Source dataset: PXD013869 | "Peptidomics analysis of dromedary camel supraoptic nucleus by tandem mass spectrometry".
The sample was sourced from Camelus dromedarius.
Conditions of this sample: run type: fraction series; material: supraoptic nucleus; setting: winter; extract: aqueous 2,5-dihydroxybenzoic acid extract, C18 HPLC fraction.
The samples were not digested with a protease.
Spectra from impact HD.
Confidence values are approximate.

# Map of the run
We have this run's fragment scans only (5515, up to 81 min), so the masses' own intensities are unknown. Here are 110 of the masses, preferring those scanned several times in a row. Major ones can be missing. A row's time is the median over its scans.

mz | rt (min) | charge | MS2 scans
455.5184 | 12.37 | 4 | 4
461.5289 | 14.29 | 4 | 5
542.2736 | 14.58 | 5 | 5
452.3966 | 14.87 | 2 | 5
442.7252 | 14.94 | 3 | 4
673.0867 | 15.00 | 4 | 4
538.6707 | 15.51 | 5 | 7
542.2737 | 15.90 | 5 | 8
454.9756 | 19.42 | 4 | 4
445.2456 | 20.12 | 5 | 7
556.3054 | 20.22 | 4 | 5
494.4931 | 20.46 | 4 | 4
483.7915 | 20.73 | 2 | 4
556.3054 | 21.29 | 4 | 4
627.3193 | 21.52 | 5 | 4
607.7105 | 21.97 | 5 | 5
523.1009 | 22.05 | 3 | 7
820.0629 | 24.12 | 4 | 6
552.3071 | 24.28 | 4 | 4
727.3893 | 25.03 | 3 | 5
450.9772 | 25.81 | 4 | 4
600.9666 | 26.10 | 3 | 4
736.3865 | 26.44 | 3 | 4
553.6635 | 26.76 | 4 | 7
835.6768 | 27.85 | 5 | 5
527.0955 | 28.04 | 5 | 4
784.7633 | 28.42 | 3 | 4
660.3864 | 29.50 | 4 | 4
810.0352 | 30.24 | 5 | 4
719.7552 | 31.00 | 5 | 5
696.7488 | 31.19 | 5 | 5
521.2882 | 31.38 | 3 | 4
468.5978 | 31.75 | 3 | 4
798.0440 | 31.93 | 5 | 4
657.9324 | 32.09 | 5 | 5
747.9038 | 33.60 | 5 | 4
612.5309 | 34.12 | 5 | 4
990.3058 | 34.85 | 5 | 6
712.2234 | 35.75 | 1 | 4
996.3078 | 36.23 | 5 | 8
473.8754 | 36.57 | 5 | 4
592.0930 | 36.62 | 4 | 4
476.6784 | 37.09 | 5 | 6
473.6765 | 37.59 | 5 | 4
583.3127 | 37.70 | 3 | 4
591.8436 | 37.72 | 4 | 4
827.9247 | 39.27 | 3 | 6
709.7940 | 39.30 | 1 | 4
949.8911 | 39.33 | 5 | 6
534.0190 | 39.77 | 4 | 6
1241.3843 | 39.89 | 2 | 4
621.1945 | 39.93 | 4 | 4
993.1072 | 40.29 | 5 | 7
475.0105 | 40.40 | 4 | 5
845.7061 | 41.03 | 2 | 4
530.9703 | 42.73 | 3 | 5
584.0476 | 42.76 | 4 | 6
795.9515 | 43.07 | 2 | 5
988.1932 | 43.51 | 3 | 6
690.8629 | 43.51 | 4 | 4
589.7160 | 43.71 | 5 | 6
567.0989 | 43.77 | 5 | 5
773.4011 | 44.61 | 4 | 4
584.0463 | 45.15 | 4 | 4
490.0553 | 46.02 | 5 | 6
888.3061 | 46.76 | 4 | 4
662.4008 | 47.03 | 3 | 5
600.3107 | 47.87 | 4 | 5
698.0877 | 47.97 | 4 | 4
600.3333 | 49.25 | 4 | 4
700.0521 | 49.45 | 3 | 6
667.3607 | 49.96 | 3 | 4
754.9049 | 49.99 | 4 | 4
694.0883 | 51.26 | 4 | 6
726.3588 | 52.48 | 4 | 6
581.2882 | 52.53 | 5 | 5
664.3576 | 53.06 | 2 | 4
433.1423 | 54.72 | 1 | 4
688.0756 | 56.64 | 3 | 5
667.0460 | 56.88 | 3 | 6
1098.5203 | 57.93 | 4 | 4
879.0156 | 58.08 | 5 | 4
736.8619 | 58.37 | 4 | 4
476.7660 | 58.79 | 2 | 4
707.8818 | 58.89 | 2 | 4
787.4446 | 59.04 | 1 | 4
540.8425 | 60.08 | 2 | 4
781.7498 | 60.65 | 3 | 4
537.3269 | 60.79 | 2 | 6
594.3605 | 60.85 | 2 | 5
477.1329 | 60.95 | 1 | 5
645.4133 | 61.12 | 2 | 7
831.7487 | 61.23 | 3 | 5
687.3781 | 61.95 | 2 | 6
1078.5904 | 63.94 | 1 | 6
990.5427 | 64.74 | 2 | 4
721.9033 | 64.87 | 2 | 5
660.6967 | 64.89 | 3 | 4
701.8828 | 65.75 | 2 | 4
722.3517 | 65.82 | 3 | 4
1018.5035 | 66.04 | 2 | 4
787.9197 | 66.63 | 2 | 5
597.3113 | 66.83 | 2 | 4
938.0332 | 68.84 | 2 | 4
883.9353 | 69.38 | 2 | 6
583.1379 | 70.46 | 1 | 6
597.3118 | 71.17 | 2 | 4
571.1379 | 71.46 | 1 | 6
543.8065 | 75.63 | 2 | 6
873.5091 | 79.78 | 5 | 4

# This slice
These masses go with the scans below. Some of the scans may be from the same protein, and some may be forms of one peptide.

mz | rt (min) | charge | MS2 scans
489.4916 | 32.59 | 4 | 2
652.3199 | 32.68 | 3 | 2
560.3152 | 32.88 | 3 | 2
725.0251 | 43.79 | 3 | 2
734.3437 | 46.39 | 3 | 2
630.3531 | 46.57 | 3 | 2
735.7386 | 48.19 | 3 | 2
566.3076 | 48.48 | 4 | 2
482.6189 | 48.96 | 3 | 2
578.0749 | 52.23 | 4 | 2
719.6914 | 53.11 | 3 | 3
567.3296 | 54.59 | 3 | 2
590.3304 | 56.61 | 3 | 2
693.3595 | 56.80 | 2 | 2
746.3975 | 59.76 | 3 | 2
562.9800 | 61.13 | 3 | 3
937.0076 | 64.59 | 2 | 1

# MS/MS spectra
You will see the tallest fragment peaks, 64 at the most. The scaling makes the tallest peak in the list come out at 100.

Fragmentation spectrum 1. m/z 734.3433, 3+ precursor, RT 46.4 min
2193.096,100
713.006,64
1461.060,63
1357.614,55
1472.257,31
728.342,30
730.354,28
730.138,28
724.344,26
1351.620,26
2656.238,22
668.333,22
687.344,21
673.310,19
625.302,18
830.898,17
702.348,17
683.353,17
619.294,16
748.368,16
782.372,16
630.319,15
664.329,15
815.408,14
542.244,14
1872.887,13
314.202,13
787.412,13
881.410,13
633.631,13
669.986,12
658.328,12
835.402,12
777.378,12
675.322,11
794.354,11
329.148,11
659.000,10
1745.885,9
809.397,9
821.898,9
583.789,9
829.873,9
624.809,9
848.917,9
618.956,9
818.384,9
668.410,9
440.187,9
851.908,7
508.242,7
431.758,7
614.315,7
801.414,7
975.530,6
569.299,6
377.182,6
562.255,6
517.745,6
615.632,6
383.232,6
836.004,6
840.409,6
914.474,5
Labelled peaks: 329.148 y2 +YF | 614.315 y5 +ALT | 881.410 y15^2 | 440.187 b5 | 794.354 b15^2 | 829.873 b16^2 +A | 1872.887 b18 +LT | 713.006 prec-64^3 | 728.342 prec-18^3
Sequences that fit:
1) SSGAHGEEGSARM[+15.9949]WKALTYF: 55%
Source protein: Cytochrome c oxidase subunit (Cadr_000028045, A0A5N4C8C2), if the peptide is right

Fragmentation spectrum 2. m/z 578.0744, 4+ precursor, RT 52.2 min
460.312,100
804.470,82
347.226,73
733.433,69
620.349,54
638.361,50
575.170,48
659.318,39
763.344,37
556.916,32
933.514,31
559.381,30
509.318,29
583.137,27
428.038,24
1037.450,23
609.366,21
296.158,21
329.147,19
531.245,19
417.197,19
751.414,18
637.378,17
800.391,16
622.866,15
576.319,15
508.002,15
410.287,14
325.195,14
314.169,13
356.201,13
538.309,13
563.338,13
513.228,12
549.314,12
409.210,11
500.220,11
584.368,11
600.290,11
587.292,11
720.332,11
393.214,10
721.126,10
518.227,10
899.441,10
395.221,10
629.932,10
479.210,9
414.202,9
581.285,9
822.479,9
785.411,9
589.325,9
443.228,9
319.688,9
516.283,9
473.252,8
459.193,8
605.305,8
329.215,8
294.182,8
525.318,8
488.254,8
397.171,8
Labelled peaks: 347.226 y3 +SKL | 460.312 y4 +I | 559.381 y5 +V | 622.866 y12^2 | 314.169 b3 +EAI | 638.361 b6 +PRA | 319.688 b6^2 | 822.479 b8 +LA | 605.305 b12^2 | 329.215 y3-18 | 296.158 b3-18 | 393.214 b4-18 | 549.314 b5-18 | 620.349 b6-18 | 733.433 b7-18 | 804.470 b8-18 | 933.514 b9-18 | 325.195 int(PRA) | 509.318 int(PRALA)
Sequences that fit:
1) EAIPRALAENSGVKANEVISKL: 90%
Source protein: T-complex protein 1 subunit theta (Cadr_000001039, A0A5N4EKM1)

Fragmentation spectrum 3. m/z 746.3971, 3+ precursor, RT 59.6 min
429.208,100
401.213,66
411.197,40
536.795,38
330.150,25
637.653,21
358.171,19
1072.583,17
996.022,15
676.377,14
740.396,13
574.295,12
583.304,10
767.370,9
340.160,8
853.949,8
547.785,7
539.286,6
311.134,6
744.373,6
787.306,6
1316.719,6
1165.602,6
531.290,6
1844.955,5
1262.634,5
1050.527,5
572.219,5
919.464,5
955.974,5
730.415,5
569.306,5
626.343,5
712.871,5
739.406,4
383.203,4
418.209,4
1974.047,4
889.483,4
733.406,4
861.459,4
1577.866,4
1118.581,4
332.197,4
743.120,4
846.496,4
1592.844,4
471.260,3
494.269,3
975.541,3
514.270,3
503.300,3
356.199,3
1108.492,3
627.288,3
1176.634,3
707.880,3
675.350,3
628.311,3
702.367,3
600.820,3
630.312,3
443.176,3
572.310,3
Labelled peaks: 733.406 y7 | 846.496 y8 +L | 975.541 y9 +E | 1072.583 y10 +P | 536.795 y10^2 | 572.310 y11^2 +A | 1592.844 y15 | 853.949 y16^2 +N | 418.209 b4 | 531.290 b5 +L | 547.785 b10^2 | 1165.602 b11 +A | 583.304 b11^2 | 1262.634 b12 +P | 996.022 b19^2 | 514.270 b5-17 | 628.311 b6-17 | 574.295 b11-18^2 | 744.373 b14-17^2 | 1974.047 b19-17 | 740.396 prec-18^3
Sequences that fit:
1) FVGNLNFSKSAPELKTGISDL: 90%
Source protein: Nucleolin (Nucleolin, A0A5N4E6M1)

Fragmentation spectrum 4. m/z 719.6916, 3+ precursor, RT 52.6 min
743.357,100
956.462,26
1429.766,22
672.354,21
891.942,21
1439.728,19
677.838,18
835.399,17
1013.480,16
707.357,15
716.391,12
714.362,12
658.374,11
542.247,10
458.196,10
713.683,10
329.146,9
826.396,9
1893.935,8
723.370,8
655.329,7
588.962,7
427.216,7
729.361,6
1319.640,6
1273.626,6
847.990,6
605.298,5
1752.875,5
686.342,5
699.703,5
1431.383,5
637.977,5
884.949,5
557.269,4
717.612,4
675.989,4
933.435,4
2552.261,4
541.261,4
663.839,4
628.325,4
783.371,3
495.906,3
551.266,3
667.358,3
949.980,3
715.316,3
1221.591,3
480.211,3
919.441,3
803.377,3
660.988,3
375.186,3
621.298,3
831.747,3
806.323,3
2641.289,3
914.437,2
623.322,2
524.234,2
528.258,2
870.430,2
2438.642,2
Labelled peaks: 375.186 y3 +ENL | 672.354 y6 +PSL | 621.298 b12^2 | 677.838 b13^2 +L | 743.357 b14^2 +M | 835.399 b16^2 +PS | 891.942 b17^2 +L | 956.462 b18^2 +E | 1013.480 b19^2 +N | 655.329 y6-17 | 783.371 b15-17^2 | 826.396 b16-18^2 | 713.683 prec-18^3 | 427.216 int(PSLE) | 541.261 int(PSLEN)
Sequences that fit:
1) SVRRSYSSSSGSLMPSLENL: 90%
Source protein: Neurofilament light polypeptide (Cadr_000029644, A0A5N4CAX8)

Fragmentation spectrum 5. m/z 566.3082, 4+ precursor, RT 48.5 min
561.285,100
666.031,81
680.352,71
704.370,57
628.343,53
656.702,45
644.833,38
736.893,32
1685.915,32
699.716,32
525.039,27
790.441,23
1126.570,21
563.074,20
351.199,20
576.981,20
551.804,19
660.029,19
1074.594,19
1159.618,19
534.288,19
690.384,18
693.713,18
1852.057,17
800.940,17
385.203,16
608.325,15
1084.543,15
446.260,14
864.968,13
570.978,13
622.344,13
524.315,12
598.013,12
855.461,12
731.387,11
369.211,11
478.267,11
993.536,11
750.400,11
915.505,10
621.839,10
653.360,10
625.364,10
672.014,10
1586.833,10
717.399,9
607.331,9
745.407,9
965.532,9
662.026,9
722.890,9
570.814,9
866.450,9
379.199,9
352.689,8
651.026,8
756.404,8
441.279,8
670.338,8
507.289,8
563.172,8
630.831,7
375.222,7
Labelled peaks: 534.288 y5 | 790.441 y7 +KQ | 1074.594 y19^2 | 441.279 b5 | 478.267 b9^2 | 551.804 b10^2 +F | 1159.618 b11 +G | 644.833 b12^2 +E | 680.352 b13^2 +A | 736.893 b14^2 +I | 800.940 b15^2 +K | 864.968 b16^2 +Q | 576.981 b16^3 | 628.343 b18^3 +PG | 666.031 b19^3 +I | 699.716 b20^3 +T | 369.211 int(PGIT)
Sequences that fit:
1) GGVKVERQTFGEAIKQPGITF: 99%
Source protein: Cathepsin D (Cadr_000030493, A0A5N4BY99)

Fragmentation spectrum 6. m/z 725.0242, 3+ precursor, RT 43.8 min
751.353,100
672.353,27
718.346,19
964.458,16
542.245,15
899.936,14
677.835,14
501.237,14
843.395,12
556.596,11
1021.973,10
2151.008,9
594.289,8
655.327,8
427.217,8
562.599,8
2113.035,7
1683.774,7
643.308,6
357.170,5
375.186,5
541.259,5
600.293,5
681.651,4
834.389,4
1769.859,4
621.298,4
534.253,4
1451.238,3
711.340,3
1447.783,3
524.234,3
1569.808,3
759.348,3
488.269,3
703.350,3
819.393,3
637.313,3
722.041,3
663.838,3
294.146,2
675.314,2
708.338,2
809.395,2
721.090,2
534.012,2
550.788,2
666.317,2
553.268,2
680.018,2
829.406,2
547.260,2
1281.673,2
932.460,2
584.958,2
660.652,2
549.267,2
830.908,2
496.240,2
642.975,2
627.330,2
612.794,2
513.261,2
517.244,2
Compared with scan 4, the neutral mass is about 16.00 Da heavier. Recurring here: that scan's b12^2, b13^2, y3 and y6. Shifted by that mass, divided by the ion's charge: that scan's b14^2 to 751.353, b16^2 to 843.395, b17^2 to 899.936, b18^2 to 964.458.
Labelled peaks: 375.186 y3 +ENL | 488.269 y4 +L | 672.353 y6 +PS | 819.393 y7 +M[+15.9949] | 549.267 b10^2 | 621.298 b12^2 +GS | 677.835 b13^2 +L | 751.353 b14^2 +M[+15.9949] | 843.395 b16^2 +PS | 899.936 b17^2 +L | 964.458 b18^2 +E | 655.327 y6-17 | 834.389 b16-18^2 | 427.217 int(PSLE) | 541.259 int(PSLEN)
Sequences that fit:
1) SVRRSYSSSSGSLM[+15.9949]PSLENL: 90%
Source protein: Neurofilament light polypeptide (Cadr_000029644, A0A5N4CAX8)

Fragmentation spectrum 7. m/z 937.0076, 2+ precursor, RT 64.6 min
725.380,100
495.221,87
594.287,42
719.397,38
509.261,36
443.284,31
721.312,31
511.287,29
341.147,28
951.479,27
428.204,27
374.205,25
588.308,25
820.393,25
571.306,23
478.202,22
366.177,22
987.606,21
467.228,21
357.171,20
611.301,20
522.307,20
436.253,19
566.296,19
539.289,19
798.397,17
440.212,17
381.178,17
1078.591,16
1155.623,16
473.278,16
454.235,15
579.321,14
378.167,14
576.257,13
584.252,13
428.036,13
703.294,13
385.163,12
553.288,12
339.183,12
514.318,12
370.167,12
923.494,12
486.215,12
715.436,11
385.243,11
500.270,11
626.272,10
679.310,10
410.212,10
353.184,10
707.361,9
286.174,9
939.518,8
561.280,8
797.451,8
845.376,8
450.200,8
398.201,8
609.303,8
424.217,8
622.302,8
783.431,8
Labelled peaks: 509.261 y4 | 719.397 y6 +PI | 398.201 b5 | 511.287 b6 +L | 783.431 b9 +GSK
Sequences that fit:
1) AGPTALGSKGGSGLPIYVDL: 60%
Source protein: Microtubule-associated protein 1A (Cadr_000005441, A0A5N4E2I5), if the peptide is right

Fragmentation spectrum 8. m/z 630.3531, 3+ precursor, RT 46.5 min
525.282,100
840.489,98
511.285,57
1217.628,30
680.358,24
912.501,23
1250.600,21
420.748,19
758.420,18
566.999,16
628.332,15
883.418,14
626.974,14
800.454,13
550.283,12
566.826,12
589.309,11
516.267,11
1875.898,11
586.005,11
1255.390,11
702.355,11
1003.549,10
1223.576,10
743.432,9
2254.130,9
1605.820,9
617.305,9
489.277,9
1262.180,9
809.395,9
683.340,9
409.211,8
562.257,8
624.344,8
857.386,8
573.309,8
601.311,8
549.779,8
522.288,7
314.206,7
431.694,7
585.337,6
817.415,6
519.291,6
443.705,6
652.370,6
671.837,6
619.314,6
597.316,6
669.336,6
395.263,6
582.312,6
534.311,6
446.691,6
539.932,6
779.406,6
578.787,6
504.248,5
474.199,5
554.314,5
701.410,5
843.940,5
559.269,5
Labelled peaks: 743.432 y7 | 840.489 y8 +P | 420.748 y8^2 | 489.277 y9^2 +H | 701.410 b6 | 758.420 b7 +G | 912.501 b9 +PG | 525.282 b10^2 +H | 800.454 b15^2 | 624.344 prec-18^3
Sequences that fit:
1) GQFRVIGPGHPIRALVGD: 90%
Source protein: Myelin-oligodendrocyte glycoprotein (Cadr_000022171, A0A5N4CT17)

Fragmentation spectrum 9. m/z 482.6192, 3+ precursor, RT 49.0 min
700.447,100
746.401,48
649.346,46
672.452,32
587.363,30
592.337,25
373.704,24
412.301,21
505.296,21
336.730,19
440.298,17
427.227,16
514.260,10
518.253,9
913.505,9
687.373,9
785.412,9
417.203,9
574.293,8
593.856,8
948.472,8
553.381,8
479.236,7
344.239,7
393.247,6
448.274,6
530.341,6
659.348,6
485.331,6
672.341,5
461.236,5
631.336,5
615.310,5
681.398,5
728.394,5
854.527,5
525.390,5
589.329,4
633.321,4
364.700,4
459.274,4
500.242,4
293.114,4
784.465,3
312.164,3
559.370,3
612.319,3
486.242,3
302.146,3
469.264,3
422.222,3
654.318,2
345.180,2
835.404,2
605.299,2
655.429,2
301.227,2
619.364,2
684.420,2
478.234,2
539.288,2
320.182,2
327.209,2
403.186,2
Labelled peaks: 320.182 y3 +STL | 448.274 y4 +K | 505.296 y5 +G | 649.346 y7 +GS | 746.401 y8 +P | 373.704 y8^2 | 530.341 b4 | 587.363 b5 +G | 700.447 b6 +L | 854.527 b8 +PG | 631.336 y7-18 | 728.394 y8-18 | 364.700 y8-18^2 | 559.370 a5 | 672.452 a6 | 427.227 int(PGSGK) | 440.298 int(ILRG) | 514.260 int(PGSGKS)
Sequences that fit:
1) FILRGLPGSGKSTL: 99%
Source protein: 2',3'-cyclic-nucleotide 3'-phosphodiesterase (Cadr_000019595, A0A5N4D494)

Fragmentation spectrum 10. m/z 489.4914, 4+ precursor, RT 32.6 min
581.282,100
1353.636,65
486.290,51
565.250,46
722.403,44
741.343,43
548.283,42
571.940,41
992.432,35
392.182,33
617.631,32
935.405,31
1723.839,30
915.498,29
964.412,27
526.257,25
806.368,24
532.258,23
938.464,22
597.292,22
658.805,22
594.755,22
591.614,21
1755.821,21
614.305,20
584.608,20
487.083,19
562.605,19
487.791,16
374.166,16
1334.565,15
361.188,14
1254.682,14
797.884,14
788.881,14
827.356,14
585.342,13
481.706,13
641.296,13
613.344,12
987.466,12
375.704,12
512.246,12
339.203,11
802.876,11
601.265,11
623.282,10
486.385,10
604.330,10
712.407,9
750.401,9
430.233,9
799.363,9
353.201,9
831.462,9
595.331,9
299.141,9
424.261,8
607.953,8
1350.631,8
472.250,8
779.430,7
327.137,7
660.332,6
Labelled peaks: 392.182 y3 +PEF | 548.283 y4 +R | 806.368 y6 +EE | 935.405 y7 +E | 992.432 y8 +G | 565.250 y9^2 +H | 741.343 y12^2 +KSH | 797.884 y13^2 +L | 532.258 y13^3 | 581.282 y14^3 +F | 614.305 y15^3 +V | 361.188 b3 +NVF | 597.292 b15^3 | 788.881 y13-18^2 | 585.342 b5-17 | 512.246 int(EERP)
Sequences that fit:
1) NVFLKSHHGEEERPEF: 99%
Source protein: Cytochrome c oxidase subunit (Cadr_000028045, A0A5N4C8C2)

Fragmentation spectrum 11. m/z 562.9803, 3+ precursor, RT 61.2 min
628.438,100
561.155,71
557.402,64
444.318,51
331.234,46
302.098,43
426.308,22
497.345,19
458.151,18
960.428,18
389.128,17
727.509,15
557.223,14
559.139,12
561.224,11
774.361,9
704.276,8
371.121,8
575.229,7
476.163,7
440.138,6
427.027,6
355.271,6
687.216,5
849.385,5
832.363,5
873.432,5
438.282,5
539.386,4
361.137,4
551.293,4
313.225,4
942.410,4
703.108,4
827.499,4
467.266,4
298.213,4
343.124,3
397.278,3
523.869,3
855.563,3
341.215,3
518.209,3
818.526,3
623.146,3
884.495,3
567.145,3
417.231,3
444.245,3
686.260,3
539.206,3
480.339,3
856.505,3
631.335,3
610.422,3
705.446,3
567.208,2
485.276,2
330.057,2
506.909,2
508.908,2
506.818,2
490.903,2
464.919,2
Labelled peaks: 331.234 y3 +KAL | 444.318 y4 +L | 557.402 y5 +L | 628.438 y6 +A | 727.509 y7 +V | 855.563 y8 +Q | 302.098 b3 +DAD | 389.128 b4 +S | 476.163 b5 +S | 575.229 b6 +V | 704.276 b7 +E | 832.363 b8 +K | 960.428 b9 +Q | 313.225 y3-18 | 426.308 y4-18 | 371.121 b4-18 | 458.151 b5-18 | 557.223 b6-18 | 686.260 b7-18 | 942.410 b9-18 | 361.137 a4 | 298.213 int(ALL) | 355.271 int(LLK) | 397.278 int(VALL) | 444.245 int(SVEK)
Sequences that fit:
1) DADSSVEKQVALLKAL: 99%
Source protein: Protachykinin-1 (Cadr_000007987, A0A5N4E050)

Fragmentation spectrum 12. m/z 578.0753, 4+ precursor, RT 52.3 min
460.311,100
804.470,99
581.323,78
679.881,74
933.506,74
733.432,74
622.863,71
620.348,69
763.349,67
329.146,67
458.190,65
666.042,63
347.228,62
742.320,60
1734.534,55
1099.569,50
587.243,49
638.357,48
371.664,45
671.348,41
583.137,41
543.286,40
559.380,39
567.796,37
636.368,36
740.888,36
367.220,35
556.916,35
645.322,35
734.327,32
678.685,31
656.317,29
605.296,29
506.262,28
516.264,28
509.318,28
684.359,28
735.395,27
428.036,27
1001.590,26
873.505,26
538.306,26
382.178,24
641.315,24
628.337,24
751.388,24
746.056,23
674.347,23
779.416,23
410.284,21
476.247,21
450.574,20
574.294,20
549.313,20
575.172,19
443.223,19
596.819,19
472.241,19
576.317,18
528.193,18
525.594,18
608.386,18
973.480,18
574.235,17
Same precursor as scan 2 and at about the same time. Shared peaks include that scan's b6, y3, y4, y5 and y12^2.
Labelled peaks: 347.228 y3 +SKL | 460.311 y4 +I | 559.380 y5 +V | 873.505 y8 +ANE | 1001.590 y9 +K | 622.863 y12^2 +SGV | 679.881 y13^2 +N | 666.042 y19^3 | 638.357 b6 | 735.395 y14-18^2 | 549.313 b5-18 | 620.348 b6-18 | 733.432 b7-18 | 367.220 b7-18^2 | 804.470 b8-18 | 933.506 b9-18 | 567.796 b11-18^2 | 443.223 int(KANE) | 509.318 int(PRALA)
Sequences that fit:
1) EAIPRALAENSGVKANEVISKL: 90%
Source protein: T-complex protein 1 subunit theta (Cadr_000001039, A0A5N4EKM1)

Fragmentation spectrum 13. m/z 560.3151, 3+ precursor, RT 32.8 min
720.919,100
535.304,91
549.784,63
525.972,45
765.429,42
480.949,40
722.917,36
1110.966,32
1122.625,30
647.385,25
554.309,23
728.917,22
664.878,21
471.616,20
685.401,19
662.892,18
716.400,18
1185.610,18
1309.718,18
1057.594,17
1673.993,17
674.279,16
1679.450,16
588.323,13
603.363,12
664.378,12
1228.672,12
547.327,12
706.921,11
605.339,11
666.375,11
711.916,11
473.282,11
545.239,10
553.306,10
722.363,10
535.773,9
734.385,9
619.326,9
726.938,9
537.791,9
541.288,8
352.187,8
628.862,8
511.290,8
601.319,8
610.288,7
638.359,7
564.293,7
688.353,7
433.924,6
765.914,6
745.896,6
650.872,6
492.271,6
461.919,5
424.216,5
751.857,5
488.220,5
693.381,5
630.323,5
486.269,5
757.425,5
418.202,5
Labelled peaks: 352.187 y3 +LYG | 588.323 y5 +HV | 716.400 y6 +K | 473.282 y8^2 +TK | 537.791 y9^2 +E | 666.375 y11^2 +TR | 722.917 y12^2 +L | 511.290 y13^3 +S | 605.339 b5 | 734.385 b6 +E | 1228.672 b10 | 664.378 b11^2 +V | 720.919 b12^2 +L | 757.425 y13-18^2 | 1309.718 b11-18 | 711.916 b12-18^2 | 554.309 prec-18^3
Sequences that fit:
1) FSLTRETKKHVLYG: 99%
Source protein: Thy-1 membrane glycoprotein (Cadr_000028874, A0A5N4C7D9)

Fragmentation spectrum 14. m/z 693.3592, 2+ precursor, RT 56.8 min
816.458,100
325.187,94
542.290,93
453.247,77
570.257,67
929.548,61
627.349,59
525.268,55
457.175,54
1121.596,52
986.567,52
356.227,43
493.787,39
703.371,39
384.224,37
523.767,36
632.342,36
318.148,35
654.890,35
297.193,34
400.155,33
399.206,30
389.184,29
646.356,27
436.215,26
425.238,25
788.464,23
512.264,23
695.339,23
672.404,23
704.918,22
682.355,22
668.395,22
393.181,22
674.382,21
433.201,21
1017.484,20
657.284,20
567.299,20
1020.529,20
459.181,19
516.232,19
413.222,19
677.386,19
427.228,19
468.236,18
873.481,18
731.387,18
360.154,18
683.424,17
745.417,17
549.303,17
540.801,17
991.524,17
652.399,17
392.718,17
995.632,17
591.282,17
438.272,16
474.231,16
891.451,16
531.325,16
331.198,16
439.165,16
Labelled peaks: 400.155 y3 +M[+15.9949]AY | 457.175 y4 +G | 570.257 y5 +L | 531.325 b5 | 646.356 b6 +D | 703.371 b7 +G | 816.458 b8 +I | 929.548 b9 +L | 986.567 b10 +G | 493.787 b10^2 | 567.299 b11^2 +M[+15.9949] | 439.165 y4-18 | 788.464 a8 | 318.148 int(LGM[+15.9949]) | 389.184 int(LGM[+15.9949]A)
Sequences that fit:
1) IAAKFDGILGM[+15.9949]AY: 98%
Source protein: Cathepsin D (Cadr_000030493, A0A5N4BY99)

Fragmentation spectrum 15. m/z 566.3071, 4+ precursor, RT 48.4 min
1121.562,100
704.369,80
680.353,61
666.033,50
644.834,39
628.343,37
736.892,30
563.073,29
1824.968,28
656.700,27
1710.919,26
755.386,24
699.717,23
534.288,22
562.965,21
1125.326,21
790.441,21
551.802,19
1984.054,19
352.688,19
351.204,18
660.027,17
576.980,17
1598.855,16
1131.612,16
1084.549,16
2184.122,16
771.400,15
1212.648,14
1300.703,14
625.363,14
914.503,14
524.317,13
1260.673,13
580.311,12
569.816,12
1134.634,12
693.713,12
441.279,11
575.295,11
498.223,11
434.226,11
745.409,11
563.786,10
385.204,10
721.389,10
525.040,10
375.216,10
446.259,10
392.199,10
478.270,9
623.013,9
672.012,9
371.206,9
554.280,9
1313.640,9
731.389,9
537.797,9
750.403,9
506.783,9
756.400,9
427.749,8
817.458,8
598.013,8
The same precursor as scan 5 and at about the same time. Shared peaks include that scan's b13^2, b14^2, b16^3, b18^3, b19^3, b20^3, y5 and y7.
Labelled peaks: 534.288 y5 | 790.441 y7 +KQ | 537.797 y19^4 | 441.279 b5 | 427.749 b8^2 +ERQ | 478.270 b9^2 +T | 551.802 b10^2 +F | 580.311 b11^2 +G | 644.834 b12^2 +E | 680.353 b13^2 +A | 736.892 b14^2 +I | 576.980 b16^3 +KQ | 628.343 b18^3 +PG | 666.033 b19^3 +I | 699.717 b20^3 +T | 1710.919 b16-18 | 1131.612 prec^2
Sequences that fit:
1) GGVKVERQTFGEAIKQPGITF: 90%
Source protein: Cathepsin D (Cadr_000030493, A0A5N4BY99)

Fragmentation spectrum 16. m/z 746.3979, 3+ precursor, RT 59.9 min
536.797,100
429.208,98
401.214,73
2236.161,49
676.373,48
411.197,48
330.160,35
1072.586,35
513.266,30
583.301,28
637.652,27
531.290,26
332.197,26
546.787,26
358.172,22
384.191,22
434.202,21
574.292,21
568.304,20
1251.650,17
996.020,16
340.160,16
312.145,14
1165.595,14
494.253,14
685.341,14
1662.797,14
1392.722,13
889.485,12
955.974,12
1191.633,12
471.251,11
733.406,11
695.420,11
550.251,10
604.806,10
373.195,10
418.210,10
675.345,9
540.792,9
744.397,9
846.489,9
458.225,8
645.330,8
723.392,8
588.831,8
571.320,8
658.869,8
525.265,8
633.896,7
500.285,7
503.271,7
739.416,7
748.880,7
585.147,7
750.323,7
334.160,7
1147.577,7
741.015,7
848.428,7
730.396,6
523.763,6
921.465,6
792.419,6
The same precursor as scan 3 and at about the same time. Shared peaks include scan 3's b5, b11, b11^2, b19^2, y7, y8, y10 and y10^2.
Labelled peaks: 334.160 y3 +SDL | 733.406 y7 | 846.489 y8 +L | 1072.586 y10 +PE | 536.797 y10^2 | 723.392 y14^2 | 418.210 b4 | 531.290 b5 +L | 645.330 b6 +N | 1165.595 b11 | 583.301 b11^2 | 996.020 b19^2 | 1147.577 b11-18 | 574.292 b11-18^2
Sequences that fit:
1) FVGNLNFSKSAPELKTGISDL: 90%
Source protein: Nucleolin (Nucleolin, A0A5N4E6M1)

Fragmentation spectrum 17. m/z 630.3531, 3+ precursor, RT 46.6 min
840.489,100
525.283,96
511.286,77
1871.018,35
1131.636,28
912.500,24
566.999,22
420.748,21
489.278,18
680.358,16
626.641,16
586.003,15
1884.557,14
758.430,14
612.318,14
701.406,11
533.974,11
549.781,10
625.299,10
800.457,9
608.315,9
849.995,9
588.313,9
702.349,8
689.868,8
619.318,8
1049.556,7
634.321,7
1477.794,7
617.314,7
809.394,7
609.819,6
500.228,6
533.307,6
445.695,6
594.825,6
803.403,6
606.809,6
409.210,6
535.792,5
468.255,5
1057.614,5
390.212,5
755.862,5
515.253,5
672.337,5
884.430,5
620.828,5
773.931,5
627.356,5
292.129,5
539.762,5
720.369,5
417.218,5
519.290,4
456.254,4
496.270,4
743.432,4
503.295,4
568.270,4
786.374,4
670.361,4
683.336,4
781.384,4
Same precursor as scan 8 and at about the same time. Recurring here: that scan's b7, b9, b10^2, b15^2, y7, y8, y8^2 and y9^2.
Labelled peaks: 743.432 y7 | 840.489 y8 +P | 420.748 y8^2 | 489.278 y9^2 +H | 594.825 y12^2 +GPG | 701.406 b6 | 758.430 b7 +G | 912.500 b9 +PG | 1049.556 b10 +H | 525.283 b10^2 | 800.457 b15^2 | 849.995 b16^2 +V
Sequences that fit:
1) GQFRVIGPGHPIRALVGD: 90%
Source protein: Myelin-oligodendrocyte glycoprotein (Cadr_000022171, A0A5N4CT17)

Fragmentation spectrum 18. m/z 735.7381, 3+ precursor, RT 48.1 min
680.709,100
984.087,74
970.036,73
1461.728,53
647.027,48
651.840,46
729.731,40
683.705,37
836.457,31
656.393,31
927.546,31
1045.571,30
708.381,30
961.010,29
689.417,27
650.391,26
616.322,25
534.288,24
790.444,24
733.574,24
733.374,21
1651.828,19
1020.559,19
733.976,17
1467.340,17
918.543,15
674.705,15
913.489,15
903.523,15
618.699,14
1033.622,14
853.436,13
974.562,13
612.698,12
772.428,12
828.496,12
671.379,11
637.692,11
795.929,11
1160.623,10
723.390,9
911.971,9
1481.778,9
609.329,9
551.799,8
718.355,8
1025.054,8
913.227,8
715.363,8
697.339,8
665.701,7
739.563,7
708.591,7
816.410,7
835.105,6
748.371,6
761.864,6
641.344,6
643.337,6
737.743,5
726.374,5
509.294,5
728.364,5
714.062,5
Relative to scan 15, this peptide measures about 57.01 Da lighter. Shared peaks include scan 15's y5 and y7. Shifted by that mass, divided by the ion's charge: that scan's b11^2 to 551.799 (b10^2 here), b12^2 to 616.322 (b11^2 here), b13^2 to 651.840 (b12^2 here), b14^2 to 708.381 (b13^2 here).
Labelled peaks: 534.288 y5 | 790.444 y7 +KQ | 903.523 y8 +I | 974.562 y9 +A | 1160.623 y11 +GE | 961.010 y17^2 | 1025.054 y18^2 +K | 683.705 y18^3 | 1045.571 b9 | 551.799 b10^2 +G | 616.322 b11^2 +E | 651.840 b12^2 +A | 708.381 b13^2 +I | 772.428 b14^2 +K | 836.457 b15^2 +Q | 913.489 b17^2 +PG | 970.036 b18^2 +I | 1020.559 b19^2 +T | 729.731 prec-18^3
Sequences that fit:
1) GVKVERQTFGEAIKQPGITF: 99%
Source protein: Cathepsin D (Cadr_000030493, A0A5N4BY99)

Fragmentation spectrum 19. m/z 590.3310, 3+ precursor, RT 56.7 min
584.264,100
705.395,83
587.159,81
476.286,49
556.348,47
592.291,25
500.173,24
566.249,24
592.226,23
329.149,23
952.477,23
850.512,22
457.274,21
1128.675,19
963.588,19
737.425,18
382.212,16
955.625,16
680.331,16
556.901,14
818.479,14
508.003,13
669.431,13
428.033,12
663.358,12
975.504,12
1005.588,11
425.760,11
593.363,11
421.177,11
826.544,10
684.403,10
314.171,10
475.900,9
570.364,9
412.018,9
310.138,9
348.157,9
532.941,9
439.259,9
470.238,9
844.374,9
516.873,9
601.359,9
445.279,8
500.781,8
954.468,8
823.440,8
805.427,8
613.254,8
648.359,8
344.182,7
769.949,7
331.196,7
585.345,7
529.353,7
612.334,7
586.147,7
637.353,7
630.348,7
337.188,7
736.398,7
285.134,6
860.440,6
Labelled peaks: 344.182 y3 +IPD | 457.274 y4 +L | 826.544 y7 +KLK | 593.363 y10^2 +PYV | 382.212 b4 | 584.264 b6 +SD | 844.374 b8 +PY | 769.949 b14^2 | 818.479 b15^2 +P | 439.259 y4-18 | 566.249 b6-18 | 648.359 b12-17^2
Sequences that fit:
1) PNGLSDPYVKLKLIPD: 99%
Source protein: Protein kinase C (Cadr_000012172, A0A5N4DUH2)

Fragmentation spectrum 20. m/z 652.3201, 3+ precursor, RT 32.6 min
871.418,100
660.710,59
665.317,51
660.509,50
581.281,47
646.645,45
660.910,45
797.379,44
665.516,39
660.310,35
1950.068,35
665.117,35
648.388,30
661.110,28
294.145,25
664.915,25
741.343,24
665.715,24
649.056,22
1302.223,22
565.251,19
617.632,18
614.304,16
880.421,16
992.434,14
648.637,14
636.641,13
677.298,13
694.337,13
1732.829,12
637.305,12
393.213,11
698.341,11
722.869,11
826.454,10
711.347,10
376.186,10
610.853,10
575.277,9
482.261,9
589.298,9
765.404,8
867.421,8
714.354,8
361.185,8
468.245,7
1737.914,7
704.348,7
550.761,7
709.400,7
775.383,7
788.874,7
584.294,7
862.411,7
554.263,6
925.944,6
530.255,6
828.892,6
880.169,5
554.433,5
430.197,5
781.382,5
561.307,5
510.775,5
Same neutral mass as scan 10, at another charge and at about the same time. Recurring here: that scan's b3, y8, y9^2, y12^2, y14^3 and y15^3.
Labelled peaks: 992.434 y8 | 565.251 y9^2 +H | 677.298 y11^2 +SH | 741.343 y12^2 +K | 871.418 y14^2 +FL | 581.281 y14^3 | 614.304 y15^3 +V | 361.185 b3 +NVF | 826.454 b7 | 482.261 b8^2 +H | 510.775 b9^2 +G | 704.348 b12^2 +EEE | 660.310 y5-17 | 788.874 y13-18^2 | 862.411 y14-18^2 | 646.645 prec-17^3
Sequences that fit:
1) NVFLKSHHGEEERPEF: 99%
Source protein: Cytochrome c oxidase subunit (Cadr_000028045, A0A5N4C8C2)

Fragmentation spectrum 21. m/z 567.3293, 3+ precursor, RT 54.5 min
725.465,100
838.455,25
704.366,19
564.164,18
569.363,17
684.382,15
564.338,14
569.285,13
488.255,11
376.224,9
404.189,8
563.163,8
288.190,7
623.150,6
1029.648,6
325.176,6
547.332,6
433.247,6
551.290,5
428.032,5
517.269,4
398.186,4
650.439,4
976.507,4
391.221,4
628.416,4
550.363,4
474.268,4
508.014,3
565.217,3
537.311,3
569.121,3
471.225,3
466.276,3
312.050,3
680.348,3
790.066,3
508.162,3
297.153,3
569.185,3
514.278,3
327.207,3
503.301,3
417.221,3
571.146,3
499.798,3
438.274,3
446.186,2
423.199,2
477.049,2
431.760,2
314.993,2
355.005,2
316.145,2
Labelled peaks: 288.190 y3 +LVG | 628.416 y6 +IRA | 725.465 y7 +P | 431.760 y8^2 +H | 537.311 y11^2 +GPG | 514.278 b4 | 684.382 b6 +IG | 391.221 b7^2 +P | 838.455 b8 +G | 488.255 b9^2 +H | 398.186 b3-17
Sequences that fit:
1) [-17.0265]-QFRVIGPGHPIRALVG: 99%
Source protein: Myelin-oligodendrocyte glycoprotein (Cadr_000022171, A0A5N4CT17)

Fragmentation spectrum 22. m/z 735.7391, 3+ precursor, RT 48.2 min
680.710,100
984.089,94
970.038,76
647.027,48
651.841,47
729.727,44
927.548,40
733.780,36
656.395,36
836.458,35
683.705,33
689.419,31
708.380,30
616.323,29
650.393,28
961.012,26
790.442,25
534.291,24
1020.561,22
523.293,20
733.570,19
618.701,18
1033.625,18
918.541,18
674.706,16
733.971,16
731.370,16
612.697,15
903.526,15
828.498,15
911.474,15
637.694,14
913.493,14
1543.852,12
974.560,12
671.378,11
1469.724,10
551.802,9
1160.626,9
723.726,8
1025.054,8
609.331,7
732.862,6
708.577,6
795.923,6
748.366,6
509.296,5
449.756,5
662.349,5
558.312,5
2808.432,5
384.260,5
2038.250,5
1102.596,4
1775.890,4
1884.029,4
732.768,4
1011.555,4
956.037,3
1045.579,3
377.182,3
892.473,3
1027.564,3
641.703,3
The same precursor as scan 18 and at about the same time. Recurring here: that scan's y5, y7, y8, y9, y11, y17^2, y18^2 and y18^3.
Labelled peaks: 534.291 y5 | 662.349 y6 +Q | 790.442 y7 +K | 903.526 y8 +I | 974.560 y9 +A | 1160.626 y11 +GE | 911.474 y16^2 | 961.012 y17^2 +V | 1025.054 y18^2 +K | 683.705 y18^3 | 384.260 b4 | 449.756 b8^2 | 1045.579 b9 +F | 523.293 b9^2 | 1102.596 b10 +G | 551.802 b10^2 | 616.323 b11^2 +E | 651.841 b12^2 +A | 708.380 b13^2 +I | 1543.852 b14 +K | 836.458 b15^2 +Q | 913.493 b17^2 +PG | 970.038 b18^2 +I | 1020.561 b19^2 +T | 1027.564 b9-18 | 1011.555 b19-18^2 | 729.727 prec-18^3 | 377.182 int(QTF)
Sequences that fit:
1) GVKVERQTFGEAIKQPGITF: 99%
Source protein: Cathepsin D (Cadr_000030493, A0A5N4BY99)

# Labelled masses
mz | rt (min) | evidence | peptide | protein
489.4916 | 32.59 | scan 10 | NVFLKSHHGEEERPEF | Cytochrome c oxidase subunit (A0A5N4C8C2)
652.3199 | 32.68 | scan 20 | NVFLKSHHGEEERPEF | Cytochrome c oxidase subunit (A0A5N4C8C2)
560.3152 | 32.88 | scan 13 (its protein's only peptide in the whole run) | FSLTRETKKHVLYG | Thy-1 membrane glycoprotein (A0A5N4C7D9) (rests on one peptide)
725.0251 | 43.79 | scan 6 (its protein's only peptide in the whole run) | SVRRSYSSSSGSLM[+15.9949]PSLENL | Neurofilament light polypeptide (A0A5N4CAX8) (rests on one peptide)
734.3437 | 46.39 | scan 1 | SSGAHGEEGSARM[+15.9949]WKALTYF (uncertain) | Cytochrome c oxidase subunit (A0A5N4C8C2), if the peptide is right
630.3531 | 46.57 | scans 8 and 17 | GQFRVIGPGHPIRALVGD | Myelin-oligodendrocyte glycoprotein (A0A5N4CT17)
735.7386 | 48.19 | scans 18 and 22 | GVKVERQTFGEAIKQPGITF | Cathepsin D (A0A5N4BY99)
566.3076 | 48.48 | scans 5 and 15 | GGVKVERQTFGEAIKQPGITF | Cathepsin D (A0A5N4BY99)
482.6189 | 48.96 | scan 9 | FILRGLPGSGKSTL | 2',3'-cyclic-nucleotide 3'-phosphodiesterase (A0A5N4D494)
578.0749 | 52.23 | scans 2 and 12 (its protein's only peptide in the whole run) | EAIPRALAENSGVKANEVISKL | T-complex protein 1 subunit theta (A0A5N4EKM1) (rests on one peptide)
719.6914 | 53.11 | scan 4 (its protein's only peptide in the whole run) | SVRRSYSSSSGSLMPSLENL | Neurofilament light polypeptide (A0A5N4CAX8) (rests on one peptide)
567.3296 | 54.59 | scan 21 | [-17.0265]-QFRVIGPGHPIRALVG | Myelin-oligodendrocyte glycoprotein (A0A5N4CT17)
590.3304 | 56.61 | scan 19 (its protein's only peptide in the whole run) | PNGLSDPYVKLKLIPD | Protein kinase C (A0A5N4DUH2) (rests on one peptide)
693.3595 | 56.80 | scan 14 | IAAKFDGILGM[+15.9949]AY | Cathepsin D (A0A5N4BY99)
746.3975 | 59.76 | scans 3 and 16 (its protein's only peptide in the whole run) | FVGNLNFSKSAPELKTGISDL | Nucleolin (rests on one peptide)
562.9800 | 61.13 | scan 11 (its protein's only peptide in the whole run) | DADSSVEKQVALLKAL | Protachykinin-1 (A0A5N4E050) (rests on one peptide)
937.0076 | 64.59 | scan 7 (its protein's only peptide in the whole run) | AGPTALGSKGGSGLPIYVDL (uncertain) | Microtubule-associated protein 1A (A0A5N4E2I5), if the peptide is right (rests on one peptide)

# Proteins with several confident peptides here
- Scans 5, 14, 15, 18 and 22: 3 peptides of Cathepsin D (Cadr_000030493, A0A5N4BY99). These scans cover residues 168-201 of its 410 residues.
- Scans 8, 17 and 21: 2 peptides of Myelin-oligodendrocyte glycoprotein (Cadr_000022171, A0A5N4CT17). These scans cover residues 55-72 of its 363 residues.